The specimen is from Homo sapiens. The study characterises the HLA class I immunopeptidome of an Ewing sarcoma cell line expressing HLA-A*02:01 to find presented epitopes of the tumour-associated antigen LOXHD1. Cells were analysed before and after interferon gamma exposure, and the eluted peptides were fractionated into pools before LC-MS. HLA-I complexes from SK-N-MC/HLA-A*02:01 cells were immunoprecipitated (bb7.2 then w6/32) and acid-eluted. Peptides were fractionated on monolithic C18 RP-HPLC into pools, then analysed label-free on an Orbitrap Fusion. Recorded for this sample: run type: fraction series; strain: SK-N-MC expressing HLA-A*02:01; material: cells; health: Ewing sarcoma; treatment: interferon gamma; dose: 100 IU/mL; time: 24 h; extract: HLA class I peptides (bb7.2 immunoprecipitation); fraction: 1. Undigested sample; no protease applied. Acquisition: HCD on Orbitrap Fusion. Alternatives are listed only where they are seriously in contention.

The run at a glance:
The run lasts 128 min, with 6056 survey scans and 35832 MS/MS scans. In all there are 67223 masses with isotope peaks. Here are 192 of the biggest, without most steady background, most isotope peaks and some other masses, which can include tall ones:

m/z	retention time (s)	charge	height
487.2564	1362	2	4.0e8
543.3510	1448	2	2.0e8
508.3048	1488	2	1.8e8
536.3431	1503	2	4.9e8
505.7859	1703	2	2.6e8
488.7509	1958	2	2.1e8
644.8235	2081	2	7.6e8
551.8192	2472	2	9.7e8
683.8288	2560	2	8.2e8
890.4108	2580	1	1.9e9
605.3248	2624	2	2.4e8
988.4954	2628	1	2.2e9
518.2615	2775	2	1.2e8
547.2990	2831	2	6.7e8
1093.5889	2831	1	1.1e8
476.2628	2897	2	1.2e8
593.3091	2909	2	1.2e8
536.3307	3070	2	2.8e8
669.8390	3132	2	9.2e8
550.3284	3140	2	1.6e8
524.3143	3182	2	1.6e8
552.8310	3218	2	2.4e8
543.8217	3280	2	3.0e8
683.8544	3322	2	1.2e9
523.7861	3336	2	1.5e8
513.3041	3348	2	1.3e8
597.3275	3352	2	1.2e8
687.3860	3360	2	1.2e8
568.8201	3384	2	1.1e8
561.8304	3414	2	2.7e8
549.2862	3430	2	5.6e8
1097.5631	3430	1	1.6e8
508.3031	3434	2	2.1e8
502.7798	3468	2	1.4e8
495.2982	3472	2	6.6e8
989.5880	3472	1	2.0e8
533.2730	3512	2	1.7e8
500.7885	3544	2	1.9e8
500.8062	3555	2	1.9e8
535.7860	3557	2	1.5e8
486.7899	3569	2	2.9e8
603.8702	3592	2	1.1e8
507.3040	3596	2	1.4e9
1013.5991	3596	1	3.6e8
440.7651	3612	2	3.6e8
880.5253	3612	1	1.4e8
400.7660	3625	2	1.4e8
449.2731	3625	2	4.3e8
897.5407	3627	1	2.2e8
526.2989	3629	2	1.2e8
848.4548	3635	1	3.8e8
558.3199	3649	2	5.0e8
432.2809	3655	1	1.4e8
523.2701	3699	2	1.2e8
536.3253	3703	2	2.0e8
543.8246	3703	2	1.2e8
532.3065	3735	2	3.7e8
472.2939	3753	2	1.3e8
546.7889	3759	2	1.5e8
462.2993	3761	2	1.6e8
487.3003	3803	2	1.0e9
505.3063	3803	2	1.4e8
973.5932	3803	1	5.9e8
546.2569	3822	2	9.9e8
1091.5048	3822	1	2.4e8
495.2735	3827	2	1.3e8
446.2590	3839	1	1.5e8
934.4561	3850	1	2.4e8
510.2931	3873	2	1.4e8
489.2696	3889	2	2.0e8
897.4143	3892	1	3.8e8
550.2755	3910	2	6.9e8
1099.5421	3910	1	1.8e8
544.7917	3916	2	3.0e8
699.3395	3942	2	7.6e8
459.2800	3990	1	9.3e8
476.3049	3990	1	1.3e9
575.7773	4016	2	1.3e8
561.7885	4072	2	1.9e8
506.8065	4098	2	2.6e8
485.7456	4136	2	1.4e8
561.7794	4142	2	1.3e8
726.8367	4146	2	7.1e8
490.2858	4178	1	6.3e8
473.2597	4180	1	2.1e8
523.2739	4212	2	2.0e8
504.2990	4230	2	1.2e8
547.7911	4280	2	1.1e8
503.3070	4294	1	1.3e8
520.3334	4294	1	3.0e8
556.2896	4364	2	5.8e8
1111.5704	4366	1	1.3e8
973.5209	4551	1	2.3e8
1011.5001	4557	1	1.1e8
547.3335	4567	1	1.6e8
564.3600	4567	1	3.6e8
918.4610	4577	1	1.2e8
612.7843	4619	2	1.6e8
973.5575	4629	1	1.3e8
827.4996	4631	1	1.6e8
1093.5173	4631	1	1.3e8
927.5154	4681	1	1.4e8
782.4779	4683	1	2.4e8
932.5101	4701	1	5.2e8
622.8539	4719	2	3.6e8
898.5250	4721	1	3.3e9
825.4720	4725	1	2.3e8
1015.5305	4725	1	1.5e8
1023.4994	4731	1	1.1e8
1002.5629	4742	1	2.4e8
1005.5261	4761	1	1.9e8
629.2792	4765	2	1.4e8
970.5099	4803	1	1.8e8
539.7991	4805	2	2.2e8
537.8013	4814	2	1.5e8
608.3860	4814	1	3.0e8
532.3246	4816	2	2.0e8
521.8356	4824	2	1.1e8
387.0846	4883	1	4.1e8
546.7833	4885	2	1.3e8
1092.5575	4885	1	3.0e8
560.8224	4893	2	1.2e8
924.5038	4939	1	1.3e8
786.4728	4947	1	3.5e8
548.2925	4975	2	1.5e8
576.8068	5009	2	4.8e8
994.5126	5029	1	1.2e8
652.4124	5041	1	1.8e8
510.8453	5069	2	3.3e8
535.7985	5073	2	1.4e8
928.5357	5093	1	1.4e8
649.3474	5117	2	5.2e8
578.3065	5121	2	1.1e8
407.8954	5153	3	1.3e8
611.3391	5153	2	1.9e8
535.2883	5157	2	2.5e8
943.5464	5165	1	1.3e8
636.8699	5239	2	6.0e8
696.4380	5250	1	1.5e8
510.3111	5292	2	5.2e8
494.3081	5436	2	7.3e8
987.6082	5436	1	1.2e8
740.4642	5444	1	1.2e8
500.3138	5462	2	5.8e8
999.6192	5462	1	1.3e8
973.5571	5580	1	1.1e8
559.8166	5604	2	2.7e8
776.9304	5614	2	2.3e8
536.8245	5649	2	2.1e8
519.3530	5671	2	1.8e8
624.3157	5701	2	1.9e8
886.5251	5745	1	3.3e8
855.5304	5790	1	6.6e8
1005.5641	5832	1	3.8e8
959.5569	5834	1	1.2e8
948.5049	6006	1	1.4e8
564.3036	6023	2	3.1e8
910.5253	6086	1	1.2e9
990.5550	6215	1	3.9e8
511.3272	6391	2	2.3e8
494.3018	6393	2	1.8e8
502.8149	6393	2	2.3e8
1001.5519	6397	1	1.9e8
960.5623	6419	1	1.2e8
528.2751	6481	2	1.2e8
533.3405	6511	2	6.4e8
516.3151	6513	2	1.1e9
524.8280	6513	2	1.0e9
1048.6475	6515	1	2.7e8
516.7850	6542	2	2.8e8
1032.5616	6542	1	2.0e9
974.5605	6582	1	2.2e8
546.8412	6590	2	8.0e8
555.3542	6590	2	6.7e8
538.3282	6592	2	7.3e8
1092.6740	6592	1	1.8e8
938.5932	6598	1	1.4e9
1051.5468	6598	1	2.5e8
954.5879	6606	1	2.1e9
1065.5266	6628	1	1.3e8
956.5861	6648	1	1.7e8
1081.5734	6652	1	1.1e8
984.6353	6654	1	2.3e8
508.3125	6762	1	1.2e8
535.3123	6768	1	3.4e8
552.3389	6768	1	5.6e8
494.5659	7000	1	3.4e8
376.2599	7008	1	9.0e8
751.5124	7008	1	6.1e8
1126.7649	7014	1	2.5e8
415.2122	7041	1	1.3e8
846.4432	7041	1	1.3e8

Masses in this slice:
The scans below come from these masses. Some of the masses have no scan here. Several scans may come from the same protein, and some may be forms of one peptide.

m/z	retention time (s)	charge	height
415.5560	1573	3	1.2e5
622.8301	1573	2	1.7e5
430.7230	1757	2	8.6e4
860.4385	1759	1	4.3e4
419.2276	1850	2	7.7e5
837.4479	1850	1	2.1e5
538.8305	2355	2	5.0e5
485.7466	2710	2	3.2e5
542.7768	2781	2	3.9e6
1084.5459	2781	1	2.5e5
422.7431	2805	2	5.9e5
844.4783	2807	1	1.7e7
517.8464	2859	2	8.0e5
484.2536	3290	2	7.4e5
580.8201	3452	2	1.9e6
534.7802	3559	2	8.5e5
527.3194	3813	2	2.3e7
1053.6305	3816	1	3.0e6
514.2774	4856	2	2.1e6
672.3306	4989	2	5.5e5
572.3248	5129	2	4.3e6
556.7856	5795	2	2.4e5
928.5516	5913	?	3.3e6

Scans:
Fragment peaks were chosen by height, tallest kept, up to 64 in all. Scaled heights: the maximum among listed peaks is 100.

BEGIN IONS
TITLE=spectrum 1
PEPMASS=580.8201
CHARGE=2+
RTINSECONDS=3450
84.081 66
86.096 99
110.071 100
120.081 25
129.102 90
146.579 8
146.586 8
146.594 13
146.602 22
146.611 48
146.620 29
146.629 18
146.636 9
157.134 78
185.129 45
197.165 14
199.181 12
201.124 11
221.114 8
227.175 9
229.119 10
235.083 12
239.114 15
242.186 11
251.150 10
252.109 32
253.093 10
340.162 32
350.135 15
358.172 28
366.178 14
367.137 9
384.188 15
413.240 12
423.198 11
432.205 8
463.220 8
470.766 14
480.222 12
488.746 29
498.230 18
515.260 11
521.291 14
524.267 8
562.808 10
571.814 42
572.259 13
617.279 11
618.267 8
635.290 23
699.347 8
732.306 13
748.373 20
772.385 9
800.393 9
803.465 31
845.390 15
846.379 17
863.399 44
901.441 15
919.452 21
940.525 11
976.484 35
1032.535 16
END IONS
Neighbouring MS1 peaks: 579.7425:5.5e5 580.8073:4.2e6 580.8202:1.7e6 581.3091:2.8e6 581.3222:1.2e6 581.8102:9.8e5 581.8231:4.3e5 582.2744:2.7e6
Possible peptides:
1. KLFSDLVHTT (confidence 0.99)
Source protein: Centrosomal protein of 135 kDa (CEP135, Q66GS9)
Assigned peaks: 84.08 imm(K-17) | 86.10 imm(L/I) | 110.07 imm(H) | 120.08 imm(F) | 221.11 y2 | 242.19 b2 | 340.16 y3-18 | 350.14 int(FSD) | 358.17 y3 | 463.22 int(LFSD) | 470.77 b8^2 | 521.29 b9^2 | 571.81 p-18^2 | 772.39 y7 | 803.47 b7 | 901.44 y8-18 | 919.45 y8 | 940.53 b8 | 1032.54 y9
Probably mixed in: ALIDLHNHDL, 2+, precursor 580.81. Ions: 185.13 b2 | 384.19 y3 | 413.24 b4 | 498.23 y4 | 635.29 y5 | 748.37 y6 | 863.40 y7 | 976.48 y8

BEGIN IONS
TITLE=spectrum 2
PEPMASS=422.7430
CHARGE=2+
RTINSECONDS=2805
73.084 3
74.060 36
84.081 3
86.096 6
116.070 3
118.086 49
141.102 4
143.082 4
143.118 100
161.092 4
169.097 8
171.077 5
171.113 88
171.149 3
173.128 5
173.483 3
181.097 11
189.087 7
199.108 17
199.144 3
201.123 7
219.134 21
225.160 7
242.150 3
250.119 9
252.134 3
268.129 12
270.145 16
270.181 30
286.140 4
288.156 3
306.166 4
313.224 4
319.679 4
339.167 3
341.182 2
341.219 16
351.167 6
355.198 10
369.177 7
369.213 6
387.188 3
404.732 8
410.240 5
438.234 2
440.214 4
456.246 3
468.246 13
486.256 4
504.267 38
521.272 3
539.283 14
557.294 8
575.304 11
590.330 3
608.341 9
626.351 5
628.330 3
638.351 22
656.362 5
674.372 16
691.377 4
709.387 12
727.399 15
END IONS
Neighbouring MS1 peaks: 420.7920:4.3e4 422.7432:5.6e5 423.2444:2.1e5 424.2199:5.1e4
Possible peptides:
1. AVVAPTSTV (confidence 0.99)
Source protein: Myc-associated zinc finger protein (MAZ, P56270)
Assigned peaks: 74.06 imm(T) | 118.09 y1 | 141.10 int(AP-28) | 143.12 a2 | 161.09 int(TS-28) | 169.10 int(AP) | 171.08 int(TS-18) | 171.11 b2 | 171.15 int(VV-28) | 181.10 int(PT-18) | 189.09 int(TS) | 199.11 int(PT) | 199.14 int(VV) | 201.12 y2-18 | 219.13 y2 | 252.13 int(APT-18) | 268.13 int(PTS-18) | 270.15 int(APT) | 270.18 b3 | 286.14 int(PTS) | 288.16 y3-18 | 306.17 y3 | 313.22 a4 | 341.22 b4 | 369.21 int(VAPT) | 387.19 int(PTST) | 486.26 y5-18 | 504.27 y5 | 557.29 y6-18 | 575.30 y6 | 608.34 b7-18 | 626.35 b7 | 656.36 y7-18 | 674.37 y7 | 709.39 b8-18 | 727.40 b8

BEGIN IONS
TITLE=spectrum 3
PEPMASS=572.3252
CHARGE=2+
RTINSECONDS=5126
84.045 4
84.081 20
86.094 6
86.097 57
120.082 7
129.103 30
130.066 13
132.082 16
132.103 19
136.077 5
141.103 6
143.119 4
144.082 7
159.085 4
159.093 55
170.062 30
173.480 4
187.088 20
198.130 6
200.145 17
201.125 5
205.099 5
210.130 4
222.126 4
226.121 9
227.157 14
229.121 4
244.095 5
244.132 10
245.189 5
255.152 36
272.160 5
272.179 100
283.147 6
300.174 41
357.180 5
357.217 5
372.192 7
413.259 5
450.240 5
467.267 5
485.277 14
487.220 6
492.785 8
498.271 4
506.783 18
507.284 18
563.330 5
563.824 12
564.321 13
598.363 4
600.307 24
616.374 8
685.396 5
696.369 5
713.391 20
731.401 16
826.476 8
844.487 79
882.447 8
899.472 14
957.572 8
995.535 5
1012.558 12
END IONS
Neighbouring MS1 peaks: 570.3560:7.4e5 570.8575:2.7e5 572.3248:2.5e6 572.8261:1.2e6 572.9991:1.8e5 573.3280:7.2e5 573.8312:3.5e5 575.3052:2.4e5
Possible peptides:
1. WILDKQDLL (confidence 0.99)
Source protein: Cyclin-C (CCNC, P24863)
Assigned peaks: 84.05 imm(Q-17) | 84.08 imm(K-17) | 86.10 imm(L/I) | 132.10 y1 | 159.09 imm(W) | 201.13 int(LD-28) | 229.12 int(LD) | 244.10 int(QD) | 244.13 int(DK) | 245.19 y2 | 272.18 a2 | 300.17 b2 | 357.18 int(QDL) | 357.22 int(LDK) | 372.19 int(DKQ) | 413.26 b3 | 450.24 b7^2 | 485.28 int(LDKQ) | 487.22 int(DKQD) | 498.27 b8-17^2 | 506.78 b8^2 | 507.28 b8^2+i | 563.33 p-18^2 | 598.36 y5-18 | 616.37 y5 | 713.39 y6-18 | 731.40 y6 | 826.48 y7-18 | 844.49 y7 | 882.45 b7-17 | 899.47 b7 | 957.57 y8 | 995.54 b8-17 | 1012.56 b8

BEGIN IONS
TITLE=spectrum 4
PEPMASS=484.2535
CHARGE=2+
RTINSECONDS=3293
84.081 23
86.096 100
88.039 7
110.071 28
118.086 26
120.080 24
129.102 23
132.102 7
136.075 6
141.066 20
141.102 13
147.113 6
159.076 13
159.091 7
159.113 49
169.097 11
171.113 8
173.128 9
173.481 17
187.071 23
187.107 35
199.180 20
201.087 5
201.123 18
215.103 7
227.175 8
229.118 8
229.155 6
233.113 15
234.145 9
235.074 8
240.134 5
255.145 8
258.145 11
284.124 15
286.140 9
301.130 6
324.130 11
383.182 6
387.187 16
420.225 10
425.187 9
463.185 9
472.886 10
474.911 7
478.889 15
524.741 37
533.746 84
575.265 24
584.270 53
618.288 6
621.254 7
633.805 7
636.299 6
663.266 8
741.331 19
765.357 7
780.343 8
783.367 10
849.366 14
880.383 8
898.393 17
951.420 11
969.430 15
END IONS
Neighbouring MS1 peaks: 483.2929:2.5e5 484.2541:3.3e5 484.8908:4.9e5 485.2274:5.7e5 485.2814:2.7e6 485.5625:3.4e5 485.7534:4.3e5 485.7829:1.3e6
Possible peptides:
1. ILYDHAHV (confidence 0.50)
2. LLDAHYHV (confidence 0.10)
The evidence is split between these peptides.
Assigned peaks for the first candidate: 86.10 imm(L/I) | 88.04 imm(D) | 110.07 imm(H) | 118.09 y1 | 136.08 imm(Y) | 199.18 a2 | 227.18 b2 | 255.15 y2 | 324.13 int(DHA) | 741.33 y6

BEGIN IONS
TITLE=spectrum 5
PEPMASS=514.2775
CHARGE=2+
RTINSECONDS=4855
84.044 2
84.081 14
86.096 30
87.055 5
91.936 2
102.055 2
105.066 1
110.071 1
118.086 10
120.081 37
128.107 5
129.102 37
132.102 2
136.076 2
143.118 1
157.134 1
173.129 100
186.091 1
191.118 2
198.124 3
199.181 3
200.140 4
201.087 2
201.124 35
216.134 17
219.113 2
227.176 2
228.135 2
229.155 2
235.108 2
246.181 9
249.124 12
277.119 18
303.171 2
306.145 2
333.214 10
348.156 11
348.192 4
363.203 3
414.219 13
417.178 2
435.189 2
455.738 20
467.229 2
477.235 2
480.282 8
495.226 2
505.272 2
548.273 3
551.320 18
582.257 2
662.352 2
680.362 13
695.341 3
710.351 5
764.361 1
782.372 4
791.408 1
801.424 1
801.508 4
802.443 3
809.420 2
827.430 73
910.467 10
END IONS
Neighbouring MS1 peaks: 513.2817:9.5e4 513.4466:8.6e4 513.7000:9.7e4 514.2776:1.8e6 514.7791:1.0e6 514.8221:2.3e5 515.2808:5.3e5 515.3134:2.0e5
Possible peptides:
1. SIFEAFSKV (confidence 0.99)
Source protein: Ras-related GTP-binding protein C (RRAGC, Q9HB90) (or a close relative)
Assigned peaks: 84.04 imm(E-18) | 84.08 imm(K-17) | 86.10 imm(L/I) | 102.06 imm(E) | 118.09 y1 | 120.08 imm(F) | 173.13 a2 | 191.12 int(AF-28) | 198.12 int(SK-18) | 201.09 int(EA) | 201.12 b2 | 216.13 int(SK) | 219.11 int(AF) | 229.16 y2-17 | 235.11 int(FS) | 246.18 y2 | 249.12 int(FE-28) | 277.12 int(FE) | 306.15 int(AFS) | 333.21 y3 | 348.16 int(FEA) | 348.19 b3 | 363.20 int(FSK) | 414.22 y7^2 | 435.19 int(EAFS) | 455.74 b8^2 | 477.24 b4 | 480.28 y4 | 495.23 int(FEAF) | 505.27 p-18^2 | 548.27 b5 | 551.32 y5 | 662.35 y6-18 | 680.36 y6 | 695.34 b6 | 764.36 b7-18 | 782.37 b7 | 809.42 y7-18 | 827.43 y7 | 910.47 b8

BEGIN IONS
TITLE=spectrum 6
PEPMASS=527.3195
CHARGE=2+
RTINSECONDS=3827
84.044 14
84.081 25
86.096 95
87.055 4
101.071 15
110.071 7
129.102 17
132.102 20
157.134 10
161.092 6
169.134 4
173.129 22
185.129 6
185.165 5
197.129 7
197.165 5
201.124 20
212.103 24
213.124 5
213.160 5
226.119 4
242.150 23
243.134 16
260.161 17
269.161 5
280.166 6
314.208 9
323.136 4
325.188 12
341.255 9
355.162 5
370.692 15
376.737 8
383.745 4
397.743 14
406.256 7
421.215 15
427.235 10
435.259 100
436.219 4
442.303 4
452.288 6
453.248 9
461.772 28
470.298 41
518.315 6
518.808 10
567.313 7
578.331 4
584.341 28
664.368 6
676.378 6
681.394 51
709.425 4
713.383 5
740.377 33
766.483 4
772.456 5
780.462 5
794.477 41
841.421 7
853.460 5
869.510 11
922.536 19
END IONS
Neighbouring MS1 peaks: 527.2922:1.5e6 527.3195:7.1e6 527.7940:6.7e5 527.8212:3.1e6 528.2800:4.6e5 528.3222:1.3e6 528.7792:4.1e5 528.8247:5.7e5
Possible peptides:
1. KVLEPNIQL (confidence 0.99)
Source protein: Zinc finger and BTB domain-containing protein 39 (ZBTB39, O15060)
Assigned peaks: 84.04 imm(E-18) | 84.08 imm(K-17) | 86.10 imm(L/I) | 87.06 imm(N) | 101.07 imm(Q) | 132.10 y1 | 185.17 int(VL-28) | 212.10 int(PN) | 213.16 int(VL) | 242.15 y2-18 | 243.13 y2-17 | 260.16 y2 | 325.19 int(PNI) | 341.26 b3 | 397.74 b7^2 | 442.30 a4 | 452.29 b4-18 | 453.25 int(PNIQ) | 461.77 b8^2 | 470.30 b4 | 518.32 p-18^2 | 518.81 p-17^2 | 567.31 y5-17 | 584.34 y5 | 664.37 b6-17 | 681.39 b6 | 713.38 y6 | 766.48 a7 | 794.48 b7 | 922.54 b8

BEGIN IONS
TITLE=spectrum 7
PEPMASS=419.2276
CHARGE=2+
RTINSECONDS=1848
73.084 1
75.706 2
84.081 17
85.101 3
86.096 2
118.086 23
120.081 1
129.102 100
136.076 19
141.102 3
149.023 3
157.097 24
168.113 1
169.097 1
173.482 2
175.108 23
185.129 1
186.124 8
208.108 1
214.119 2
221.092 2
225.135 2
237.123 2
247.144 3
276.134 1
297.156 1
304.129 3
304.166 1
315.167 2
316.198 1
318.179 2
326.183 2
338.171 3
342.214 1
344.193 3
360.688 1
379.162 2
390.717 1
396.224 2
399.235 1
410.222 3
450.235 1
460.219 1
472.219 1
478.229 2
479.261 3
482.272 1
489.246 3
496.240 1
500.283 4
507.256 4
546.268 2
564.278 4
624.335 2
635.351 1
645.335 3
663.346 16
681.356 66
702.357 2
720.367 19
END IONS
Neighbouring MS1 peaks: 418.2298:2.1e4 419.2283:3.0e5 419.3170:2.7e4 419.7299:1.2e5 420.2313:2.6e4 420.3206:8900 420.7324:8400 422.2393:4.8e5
Possible peptides:
1. GVGKGTYGV (confidence 0.99)
Source protein: WD repeat-containing protein 7 (WDR7, Q9Y4E6)
Assigned peaks: 84.08 imm(K-17) | 118.09 y1 | 129.10 a2 | 136.08 imm(Y) | 157.10 b2 | 175.11 y2 | 186.12 a3 | 214.12 b3 | 221.09 int(YG) | 338.17 y3 | 342.21 b4 | 344.19 int(GKGT) | 360.69 b8^2 | 379.16 int(GTYG) | 390.72 y8^2 | 399.24 b5 | 410.22 p-18^2 | 450.24 int(KGTY) | 478.23 y5-18 | 482.27 b6-18 | 496.24 y5 | 500.28 b6 | 624.34 y6 | 635.35 a7 | 645.34 b7-18 | 663.35 b7 | 681.36 y7 | 702.36 b8-18 | 720.37 b8

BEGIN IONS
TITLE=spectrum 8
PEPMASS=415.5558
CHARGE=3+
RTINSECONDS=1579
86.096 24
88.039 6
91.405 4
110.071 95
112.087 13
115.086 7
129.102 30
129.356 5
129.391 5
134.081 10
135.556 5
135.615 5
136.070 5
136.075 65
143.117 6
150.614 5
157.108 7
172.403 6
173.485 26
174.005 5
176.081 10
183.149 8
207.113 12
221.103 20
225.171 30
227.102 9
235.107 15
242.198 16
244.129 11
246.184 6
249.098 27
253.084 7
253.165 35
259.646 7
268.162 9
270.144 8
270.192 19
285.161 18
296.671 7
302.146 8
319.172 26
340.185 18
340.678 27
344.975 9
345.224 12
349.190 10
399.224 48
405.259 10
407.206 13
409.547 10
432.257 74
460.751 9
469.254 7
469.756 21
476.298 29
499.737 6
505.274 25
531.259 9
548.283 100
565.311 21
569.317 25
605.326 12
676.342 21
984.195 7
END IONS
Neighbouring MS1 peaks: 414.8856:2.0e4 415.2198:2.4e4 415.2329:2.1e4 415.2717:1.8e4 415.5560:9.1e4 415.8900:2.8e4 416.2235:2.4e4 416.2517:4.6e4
Possible peptides:
1. RLYDQHIRGS (confidence 0.99)
Source protein: Tripartite motif-containing protein 2 (TRIM2, Q9C040)
Assigned peaks: 86.10 imm(L/I) | 88.04 y1-18 | 110.07 imm(H) | 112.09 imm(R-17) | 136.08 imm(Y) | 242.20 a2 | 253.17 b2-17 | 270.19 b2 | 285.16 y5^2 | 302.15 y3-17 | 319.17 y3 | 340.19 y6-18^2 | 340.68 y6-17^2 | 349.19 y6^2 | 405.26 a3 | 407.21 b6^2 | 409.55 p-18^3 | 432.26 y4 | 531.26 b4-17 | 548.28 b4 | 569.32 y5 | 676.34 b5

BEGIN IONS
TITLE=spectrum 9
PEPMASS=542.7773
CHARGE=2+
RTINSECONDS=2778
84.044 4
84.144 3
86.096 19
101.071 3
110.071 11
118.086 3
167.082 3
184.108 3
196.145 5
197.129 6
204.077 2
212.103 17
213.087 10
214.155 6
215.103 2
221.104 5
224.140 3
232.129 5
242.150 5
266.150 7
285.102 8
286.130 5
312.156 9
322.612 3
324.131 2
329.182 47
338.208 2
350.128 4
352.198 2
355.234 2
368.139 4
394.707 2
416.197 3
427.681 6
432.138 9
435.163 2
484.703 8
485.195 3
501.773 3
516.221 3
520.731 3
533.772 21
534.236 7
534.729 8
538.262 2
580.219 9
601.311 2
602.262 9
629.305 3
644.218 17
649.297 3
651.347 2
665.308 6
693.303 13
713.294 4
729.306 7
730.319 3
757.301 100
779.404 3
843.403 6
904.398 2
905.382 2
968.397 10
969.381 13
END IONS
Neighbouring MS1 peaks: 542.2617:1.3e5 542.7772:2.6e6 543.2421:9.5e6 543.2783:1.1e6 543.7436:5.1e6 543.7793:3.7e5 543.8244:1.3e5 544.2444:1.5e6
Possible peptides:
1. QLLQGEHM[Oxidation]L (confidence 0.99)
Source protein: WD repeat-containing protein 7 (WDR7, Q9Y4E6)
Assigned peaks: 84.04 imm(E-18) | 86.10 imm(L/I) | 101.07 a1 | 110.07 imm(H) | 214.16 a2 | 224.14 b2-18 | 242.15 b2 | 324.13 int(GEH) | 338.21 b3-17 | 352.20 y3-64 | 355.23 b3 | 394.71 b7-18^2 | 416.20 y3 | 533.77 p-18^2 | 538.26 y5-64 | 602.26 y5 | 651.35 b6-18 | 713.29 y6-17 | 730.32 y6 | 779.40 y7-64 | 843.40 y7

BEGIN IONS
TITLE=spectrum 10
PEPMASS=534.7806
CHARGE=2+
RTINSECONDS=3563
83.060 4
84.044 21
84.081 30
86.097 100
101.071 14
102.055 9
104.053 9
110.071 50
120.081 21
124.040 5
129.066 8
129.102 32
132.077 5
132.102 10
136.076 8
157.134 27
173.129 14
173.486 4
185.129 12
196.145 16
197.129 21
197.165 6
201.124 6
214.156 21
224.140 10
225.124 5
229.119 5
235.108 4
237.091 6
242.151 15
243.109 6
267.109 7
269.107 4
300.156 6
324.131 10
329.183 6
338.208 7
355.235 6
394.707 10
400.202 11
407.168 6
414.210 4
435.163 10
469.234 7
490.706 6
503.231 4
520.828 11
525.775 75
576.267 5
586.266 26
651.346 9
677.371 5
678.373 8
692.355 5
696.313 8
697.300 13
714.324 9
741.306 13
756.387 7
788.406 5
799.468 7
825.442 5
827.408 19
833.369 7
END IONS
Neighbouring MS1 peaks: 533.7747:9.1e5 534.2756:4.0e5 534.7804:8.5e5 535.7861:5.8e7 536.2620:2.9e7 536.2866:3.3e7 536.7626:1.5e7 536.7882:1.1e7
Relative to scan 9, this peptide measures about 15.99 Da lighter. Recurring here: scan 9's b2 and b3. Moved by the same mass: scan 9's y3 to 400.20, y5 to 586.27, y6 to 714.32, y7 to 827.41.
Possible peptides:
1. QLLQGEHML (confidence 0.99)
Source protein: WD repeat-containing protein 7 (WDR7, Q9Y4E6)
Assigned peaks: 84.04 imm(E-18) | 86.10 imm(L/I) | 101.07 a1 | 102.06 imm(E) | 104.05 imm(M) | 110.07 imm(H) | 132.10 y1 | 214.16 a2 | 224.14 b2-18 | 225.12 b2-17 | 242.15 b2 | 267.11 int(EH) | 269.11 int(HM) | 324.13 int(GEH) | 338.21 b3-17 | 355.24 b3 | 394.71 b7-18^2 | 400.20 y3 | 414.21 y7^2 | 469.23 b8^2 | 525.78 p-18^2 | 586.27 y5 | 651.35 b6-18 | 696.31 y6-18 | 697.30 y6-17 | 714.32 y6 | 788.41 b7-18 | 827.41 y7

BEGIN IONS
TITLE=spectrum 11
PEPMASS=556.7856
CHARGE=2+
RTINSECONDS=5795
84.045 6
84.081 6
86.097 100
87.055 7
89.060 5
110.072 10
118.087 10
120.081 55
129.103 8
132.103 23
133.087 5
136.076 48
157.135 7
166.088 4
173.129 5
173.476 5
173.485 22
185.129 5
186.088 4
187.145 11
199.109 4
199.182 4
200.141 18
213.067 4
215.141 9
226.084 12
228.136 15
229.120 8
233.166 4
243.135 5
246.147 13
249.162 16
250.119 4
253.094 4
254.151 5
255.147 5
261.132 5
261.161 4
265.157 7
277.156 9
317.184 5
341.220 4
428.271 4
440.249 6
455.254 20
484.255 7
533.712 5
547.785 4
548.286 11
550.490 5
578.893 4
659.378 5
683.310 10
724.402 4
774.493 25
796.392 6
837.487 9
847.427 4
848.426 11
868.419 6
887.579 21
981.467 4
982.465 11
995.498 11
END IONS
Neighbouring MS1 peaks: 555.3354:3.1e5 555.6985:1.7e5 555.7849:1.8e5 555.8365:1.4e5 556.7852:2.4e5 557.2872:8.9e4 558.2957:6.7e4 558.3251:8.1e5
Possible peptides:
1. YLENYLANL (confidence 0.98)
Source protein: 2-hydroxyacyl-CoA lyase 2 (ILVBL, A1L0T0)
Assigned peaks: 84.05 imm(E-18) | 86.10 imm(L/I) | 87.06 imm(N) | 132.10 y1 | 136.08 imm(Y) | 228.14 y2-18 | 229.12 y2-17 | 246.15 y2 | 249.16 a2 | 277.16 b2 | 317.18 y3 | 547.79 p-18^2 | 683.31 b5 | 796.39 b6 | 981.47 b8

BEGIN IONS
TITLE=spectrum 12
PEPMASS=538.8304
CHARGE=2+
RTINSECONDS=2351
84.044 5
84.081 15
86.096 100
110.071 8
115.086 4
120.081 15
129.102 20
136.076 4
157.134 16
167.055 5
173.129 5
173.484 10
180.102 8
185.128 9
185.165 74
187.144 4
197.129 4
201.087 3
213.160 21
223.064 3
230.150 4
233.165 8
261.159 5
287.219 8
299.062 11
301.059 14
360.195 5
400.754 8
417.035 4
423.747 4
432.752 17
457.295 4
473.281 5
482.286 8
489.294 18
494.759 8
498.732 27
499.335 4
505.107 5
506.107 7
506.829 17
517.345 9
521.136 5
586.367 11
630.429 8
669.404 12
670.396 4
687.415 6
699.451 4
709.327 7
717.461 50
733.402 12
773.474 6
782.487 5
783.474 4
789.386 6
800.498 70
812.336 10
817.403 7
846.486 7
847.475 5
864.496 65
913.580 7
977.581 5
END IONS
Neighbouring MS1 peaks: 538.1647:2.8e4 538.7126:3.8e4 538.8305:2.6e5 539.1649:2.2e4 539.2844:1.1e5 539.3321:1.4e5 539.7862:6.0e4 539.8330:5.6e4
Possible peptides:
1. VIM[Oxidation]SIRTKL (confidence 0.99)
Source protein: Ribosomal protein uL16-like (RPL10L, Q96L21) (or a close relative)
Assigned peaks: 84.08 imm(K-17) | 86.10 imm(L/I) | 185.17 a2 | 213.16 b2 | 230.15 int(TK) | 360.20 b3 | 400.75 y7-64^2 | 423.75 y7-18^2 | 432.75 y7^2 | 457.30 y8-64^2 | 473.28 b8^2 | 489.29 y8^2 | 499.34 y4-18 | 506.83 p-64^2 | 517.35 y4 | 630.43 y5 | 699.45 y6-18 | 717.46 y6 | 800.50 y7-64 | 846.49 y7-18 | 847.48 y7-17 | 864.50 y7 | 913.58 y8-64 | 977.58 y8

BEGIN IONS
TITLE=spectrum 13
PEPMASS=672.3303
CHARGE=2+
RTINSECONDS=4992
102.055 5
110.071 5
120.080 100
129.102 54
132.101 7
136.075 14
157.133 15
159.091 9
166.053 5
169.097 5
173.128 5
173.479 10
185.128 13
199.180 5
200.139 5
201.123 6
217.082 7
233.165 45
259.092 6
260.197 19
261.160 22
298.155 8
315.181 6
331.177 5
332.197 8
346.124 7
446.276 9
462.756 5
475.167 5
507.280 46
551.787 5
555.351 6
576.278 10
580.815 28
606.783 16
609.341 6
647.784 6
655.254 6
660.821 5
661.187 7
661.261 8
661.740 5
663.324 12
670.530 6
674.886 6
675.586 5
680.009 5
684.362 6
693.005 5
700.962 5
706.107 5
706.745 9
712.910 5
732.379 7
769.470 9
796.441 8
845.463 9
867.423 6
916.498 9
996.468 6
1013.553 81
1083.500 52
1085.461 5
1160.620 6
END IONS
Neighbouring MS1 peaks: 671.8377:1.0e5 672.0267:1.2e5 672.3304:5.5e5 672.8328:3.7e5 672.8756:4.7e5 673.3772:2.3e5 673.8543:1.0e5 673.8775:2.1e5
Possible peptides:
1. FLSEEEYWKL (confidence 0.99)
Source protein: Cyclin-C (CCNC, P24863)
Assigned peaks: 102.06 imm(E) | 120.08 imm(F) | 132.10 y1 | 136.08 imm(Y) | 159.09 imm(W) | 233.17 a2 | 260.20 y2 | 261.16 b2 | 346.12 int(SEE) | 446.28 y3 | 475.17 int(SEEE) | 606.78 b9^2 | 609.34 y4 | 663.32 p-18^2 | 867.42 y6 | 996.47 y7 | 1083.50 y8

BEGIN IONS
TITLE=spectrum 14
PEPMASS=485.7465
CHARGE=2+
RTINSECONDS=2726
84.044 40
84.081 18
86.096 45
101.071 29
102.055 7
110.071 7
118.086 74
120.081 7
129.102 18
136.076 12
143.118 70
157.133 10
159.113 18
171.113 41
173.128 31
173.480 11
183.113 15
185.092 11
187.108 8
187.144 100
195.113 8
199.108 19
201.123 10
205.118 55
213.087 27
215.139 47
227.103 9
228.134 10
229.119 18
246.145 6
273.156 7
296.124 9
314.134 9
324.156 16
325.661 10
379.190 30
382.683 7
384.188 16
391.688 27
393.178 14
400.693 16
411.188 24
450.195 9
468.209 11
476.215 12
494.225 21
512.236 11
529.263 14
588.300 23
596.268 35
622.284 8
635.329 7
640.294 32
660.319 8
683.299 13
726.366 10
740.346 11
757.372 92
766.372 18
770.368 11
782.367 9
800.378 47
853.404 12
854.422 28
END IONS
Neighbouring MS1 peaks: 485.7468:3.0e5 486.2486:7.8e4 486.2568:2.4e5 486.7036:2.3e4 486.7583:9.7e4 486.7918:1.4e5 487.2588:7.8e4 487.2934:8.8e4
Possible peptides:
1. AVPDPTGQSV (confidence 0.85)
Source protein: Zinc finger protein 341 (ZNF341, Q9BYN7)
Assigned peaks: 84.04 imm(Q-17) | 101.07 imm(Q) | 118.09 y1 | 143.12 a2 | 171.11 b2 | 187.11 y2-18 | 205.12 y2 | 296.12 int(DPT-18) | 314.13 int(DPT) | 384.19 int(PTGQ) | 411.19 int(PDPT) | 468.21 int(PDPTG) | 588.30 y6 | 596.27 int(PDPTGQ) | 766.37 b8 | 782.37 y8-18 | 800.38 y8 | 853.40 b9
Probably mixed in: TLPPESTQV, 2+, precursor 486.26. Ions: 215.14 b2 | 246.15 y2 | 660.32 y6 | 726.37 b7 | 757.37 y7 | 854.42 b8

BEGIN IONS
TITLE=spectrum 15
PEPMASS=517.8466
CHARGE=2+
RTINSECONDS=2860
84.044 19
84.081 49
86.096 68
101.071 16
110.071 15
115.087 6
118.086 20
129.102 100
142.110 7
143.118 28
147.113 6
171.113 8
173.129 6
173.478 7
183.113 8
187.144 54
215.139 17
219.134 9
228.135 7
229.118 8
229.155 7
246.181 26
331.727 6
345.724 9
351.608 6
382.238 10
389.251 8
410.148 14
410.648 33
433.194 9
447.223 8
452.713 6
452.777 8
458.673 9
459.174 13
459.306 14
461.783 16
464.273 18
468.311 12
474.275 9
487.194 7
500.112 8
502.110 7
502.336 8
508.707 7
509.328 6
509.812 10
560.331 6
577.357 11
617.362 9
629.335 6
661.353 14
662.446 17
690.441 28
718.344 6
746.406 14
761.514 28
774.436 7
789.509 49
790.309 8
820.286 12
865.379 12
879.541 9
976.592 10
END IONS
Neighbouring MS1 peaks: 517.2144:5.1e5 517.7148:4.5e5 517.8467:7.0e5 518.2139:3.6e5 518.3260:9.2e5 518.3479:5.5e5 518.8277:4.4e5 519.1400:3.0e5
Possible peptides:
1. GLHRLLVKV (confidence 0.99)
Source protein: Protocadherin-20 (PCDH20, Q8N6Y1)
Assigned peaks: 84.08 imm(K-17) | 86.10 imm(L/I) | 110.07 imm(H) | 118.09 y1 | 143.12 a2 | 171.11 b2 | 229.16 y2-17 | 246.18 y2 | 345.72 b6^2 | 459.31 b8^2 | 464.27 b4 | 509.33 p-17^2 | 560.33 b5-17 | 577.36 b5 | 662.45 a6 | 690.44 b6 | 761.51 a7 | 789.51 b7
Probably mixed in: GLM[Oxidation]EDPMKV, 2+, precursor 518.25. Ions: 474.28 y4 | 718.34 y6 | 790.31 b7 | 865.38 y7

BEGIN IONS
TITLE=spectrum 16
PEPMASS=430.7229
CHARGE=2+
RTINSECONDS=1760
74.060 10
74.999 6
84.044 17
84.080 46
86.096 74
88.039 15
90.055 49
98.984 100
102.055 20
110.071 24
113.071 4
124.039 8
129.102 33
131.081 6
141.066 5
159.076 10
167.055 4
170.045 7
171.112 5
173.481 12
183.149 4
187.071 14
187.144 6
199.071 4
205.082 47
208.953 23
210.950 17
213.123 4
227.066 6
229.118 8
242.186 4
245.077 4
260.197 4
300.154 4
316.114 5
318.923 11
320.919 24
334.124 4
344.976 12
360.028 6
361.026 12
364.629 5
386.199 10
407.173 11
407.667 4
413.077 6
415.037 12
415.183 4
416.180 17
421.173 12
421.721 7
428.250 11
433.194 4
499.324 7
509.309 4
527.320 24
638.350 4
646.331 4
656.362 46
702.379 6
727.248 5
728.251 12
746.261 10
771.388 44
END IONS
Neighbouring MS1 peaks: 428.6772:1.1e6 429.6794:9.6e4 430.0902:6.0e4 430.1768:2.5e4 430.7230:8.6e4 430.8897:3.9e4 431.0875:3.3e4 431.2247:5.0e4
Possible peptides:
1. KLGEVEDA (confidence 0.99)
Source protein: Rhomboid domain-containing protein 2 (RHBDD2, Q6NTF9)
Assigned peaks: 84.04 imm(E-18) | 84.08 imm(K-17) | 86.10 imm(L/I) | 88.04 imm(D) | 90.06 y1 | 102.06 imm(E) | 187.07 y2-18 | 205.08 y2 | 242.19 b2 | 300.15 int(LGE) | 316.11 y3-18 | 334.12 y3 | 386.20 b7^2 | 415.18 y4-18 | 421.72 p-18^2 | 428.25 b4 | 433.19 y4 | 499.32 a5 | 509.31 b5-18 | 527.32 b5 | 638.35 b6-18 | 656.36 b6 | 771.39 b7

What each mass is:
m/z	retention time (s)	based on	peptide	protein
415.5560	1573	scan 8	RLYDQHIRGS	TRIM2
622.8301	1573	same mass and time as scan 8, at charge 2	RLYDQHIRGS	TRIM2
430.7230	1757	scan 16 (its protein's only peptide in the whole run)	KLGEVEDA	RHBDD2 (rests on one peptide)
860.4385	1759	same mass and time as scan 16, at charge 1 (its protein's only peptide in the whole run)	KLGEVEDA	RHBDD2 (rests on one peptide)
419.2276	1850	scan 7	GVGKGTYGV	WDR7
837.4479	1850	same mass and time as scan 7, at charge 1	GVGKGTYGV	WDR7
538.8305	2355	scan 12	VIM[Oxidation]SIRTKL	RPL10L (or a close relative)
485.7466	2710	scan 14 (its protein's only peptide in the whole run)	AVPDPTGQSV	ZNF341 (rests on one peptide)
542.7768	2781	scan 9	QLLQGEHM[Oxidation]L	WDR7
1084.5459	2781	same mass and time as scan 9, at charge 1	QLLQGEHM[Oxidation]L	WDR7
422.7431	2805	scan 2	AVVAPTSTV	MAZ
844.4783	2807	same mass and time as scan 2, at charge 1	AVVAPTSTV	MAZ
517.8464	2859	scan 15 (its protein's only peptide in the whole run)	GLHRLLVKV	PCDH20 (rests on one peptide)
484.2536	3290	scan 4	ILYDHAHV (uncertain)	-
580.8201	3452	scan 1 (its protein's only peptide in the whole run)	KLFSDLVHTT	CEP135 (rests on one peptide)
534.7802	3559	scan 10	QLLQGEHML	WDR7
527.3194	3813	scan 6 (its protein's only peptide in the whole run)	KVLEPNIQL	ZBTB39 (rests on one peptide)
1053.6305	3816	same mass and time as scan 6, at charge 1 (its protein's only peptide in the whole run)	KVLEPNIQL	ZBTB39 (rests on one peptide)
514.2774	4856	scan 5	SIFEAFSKV	RRAGC (or a close relative)
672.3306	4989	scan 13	FLSEEEYWKL	CCNC
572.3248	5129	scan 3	WILDKQDLL	CCNC
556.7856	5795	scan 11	YLENYLANL	ILVBL
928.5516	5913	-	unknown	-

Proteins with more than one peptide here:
- Scans 3 and 13: 2 peptides of Cyclin-C (CCNC, P24863). These scans cover residues 14-22 and 31-40 of its 283 residues.
- Scans 7, 9 and 10: 2 peptides of WD repeat-containing protein 7 (WDR7, Q9Y4E6). These scans cover residues 442-450 and 874-882 of its 1490 residues.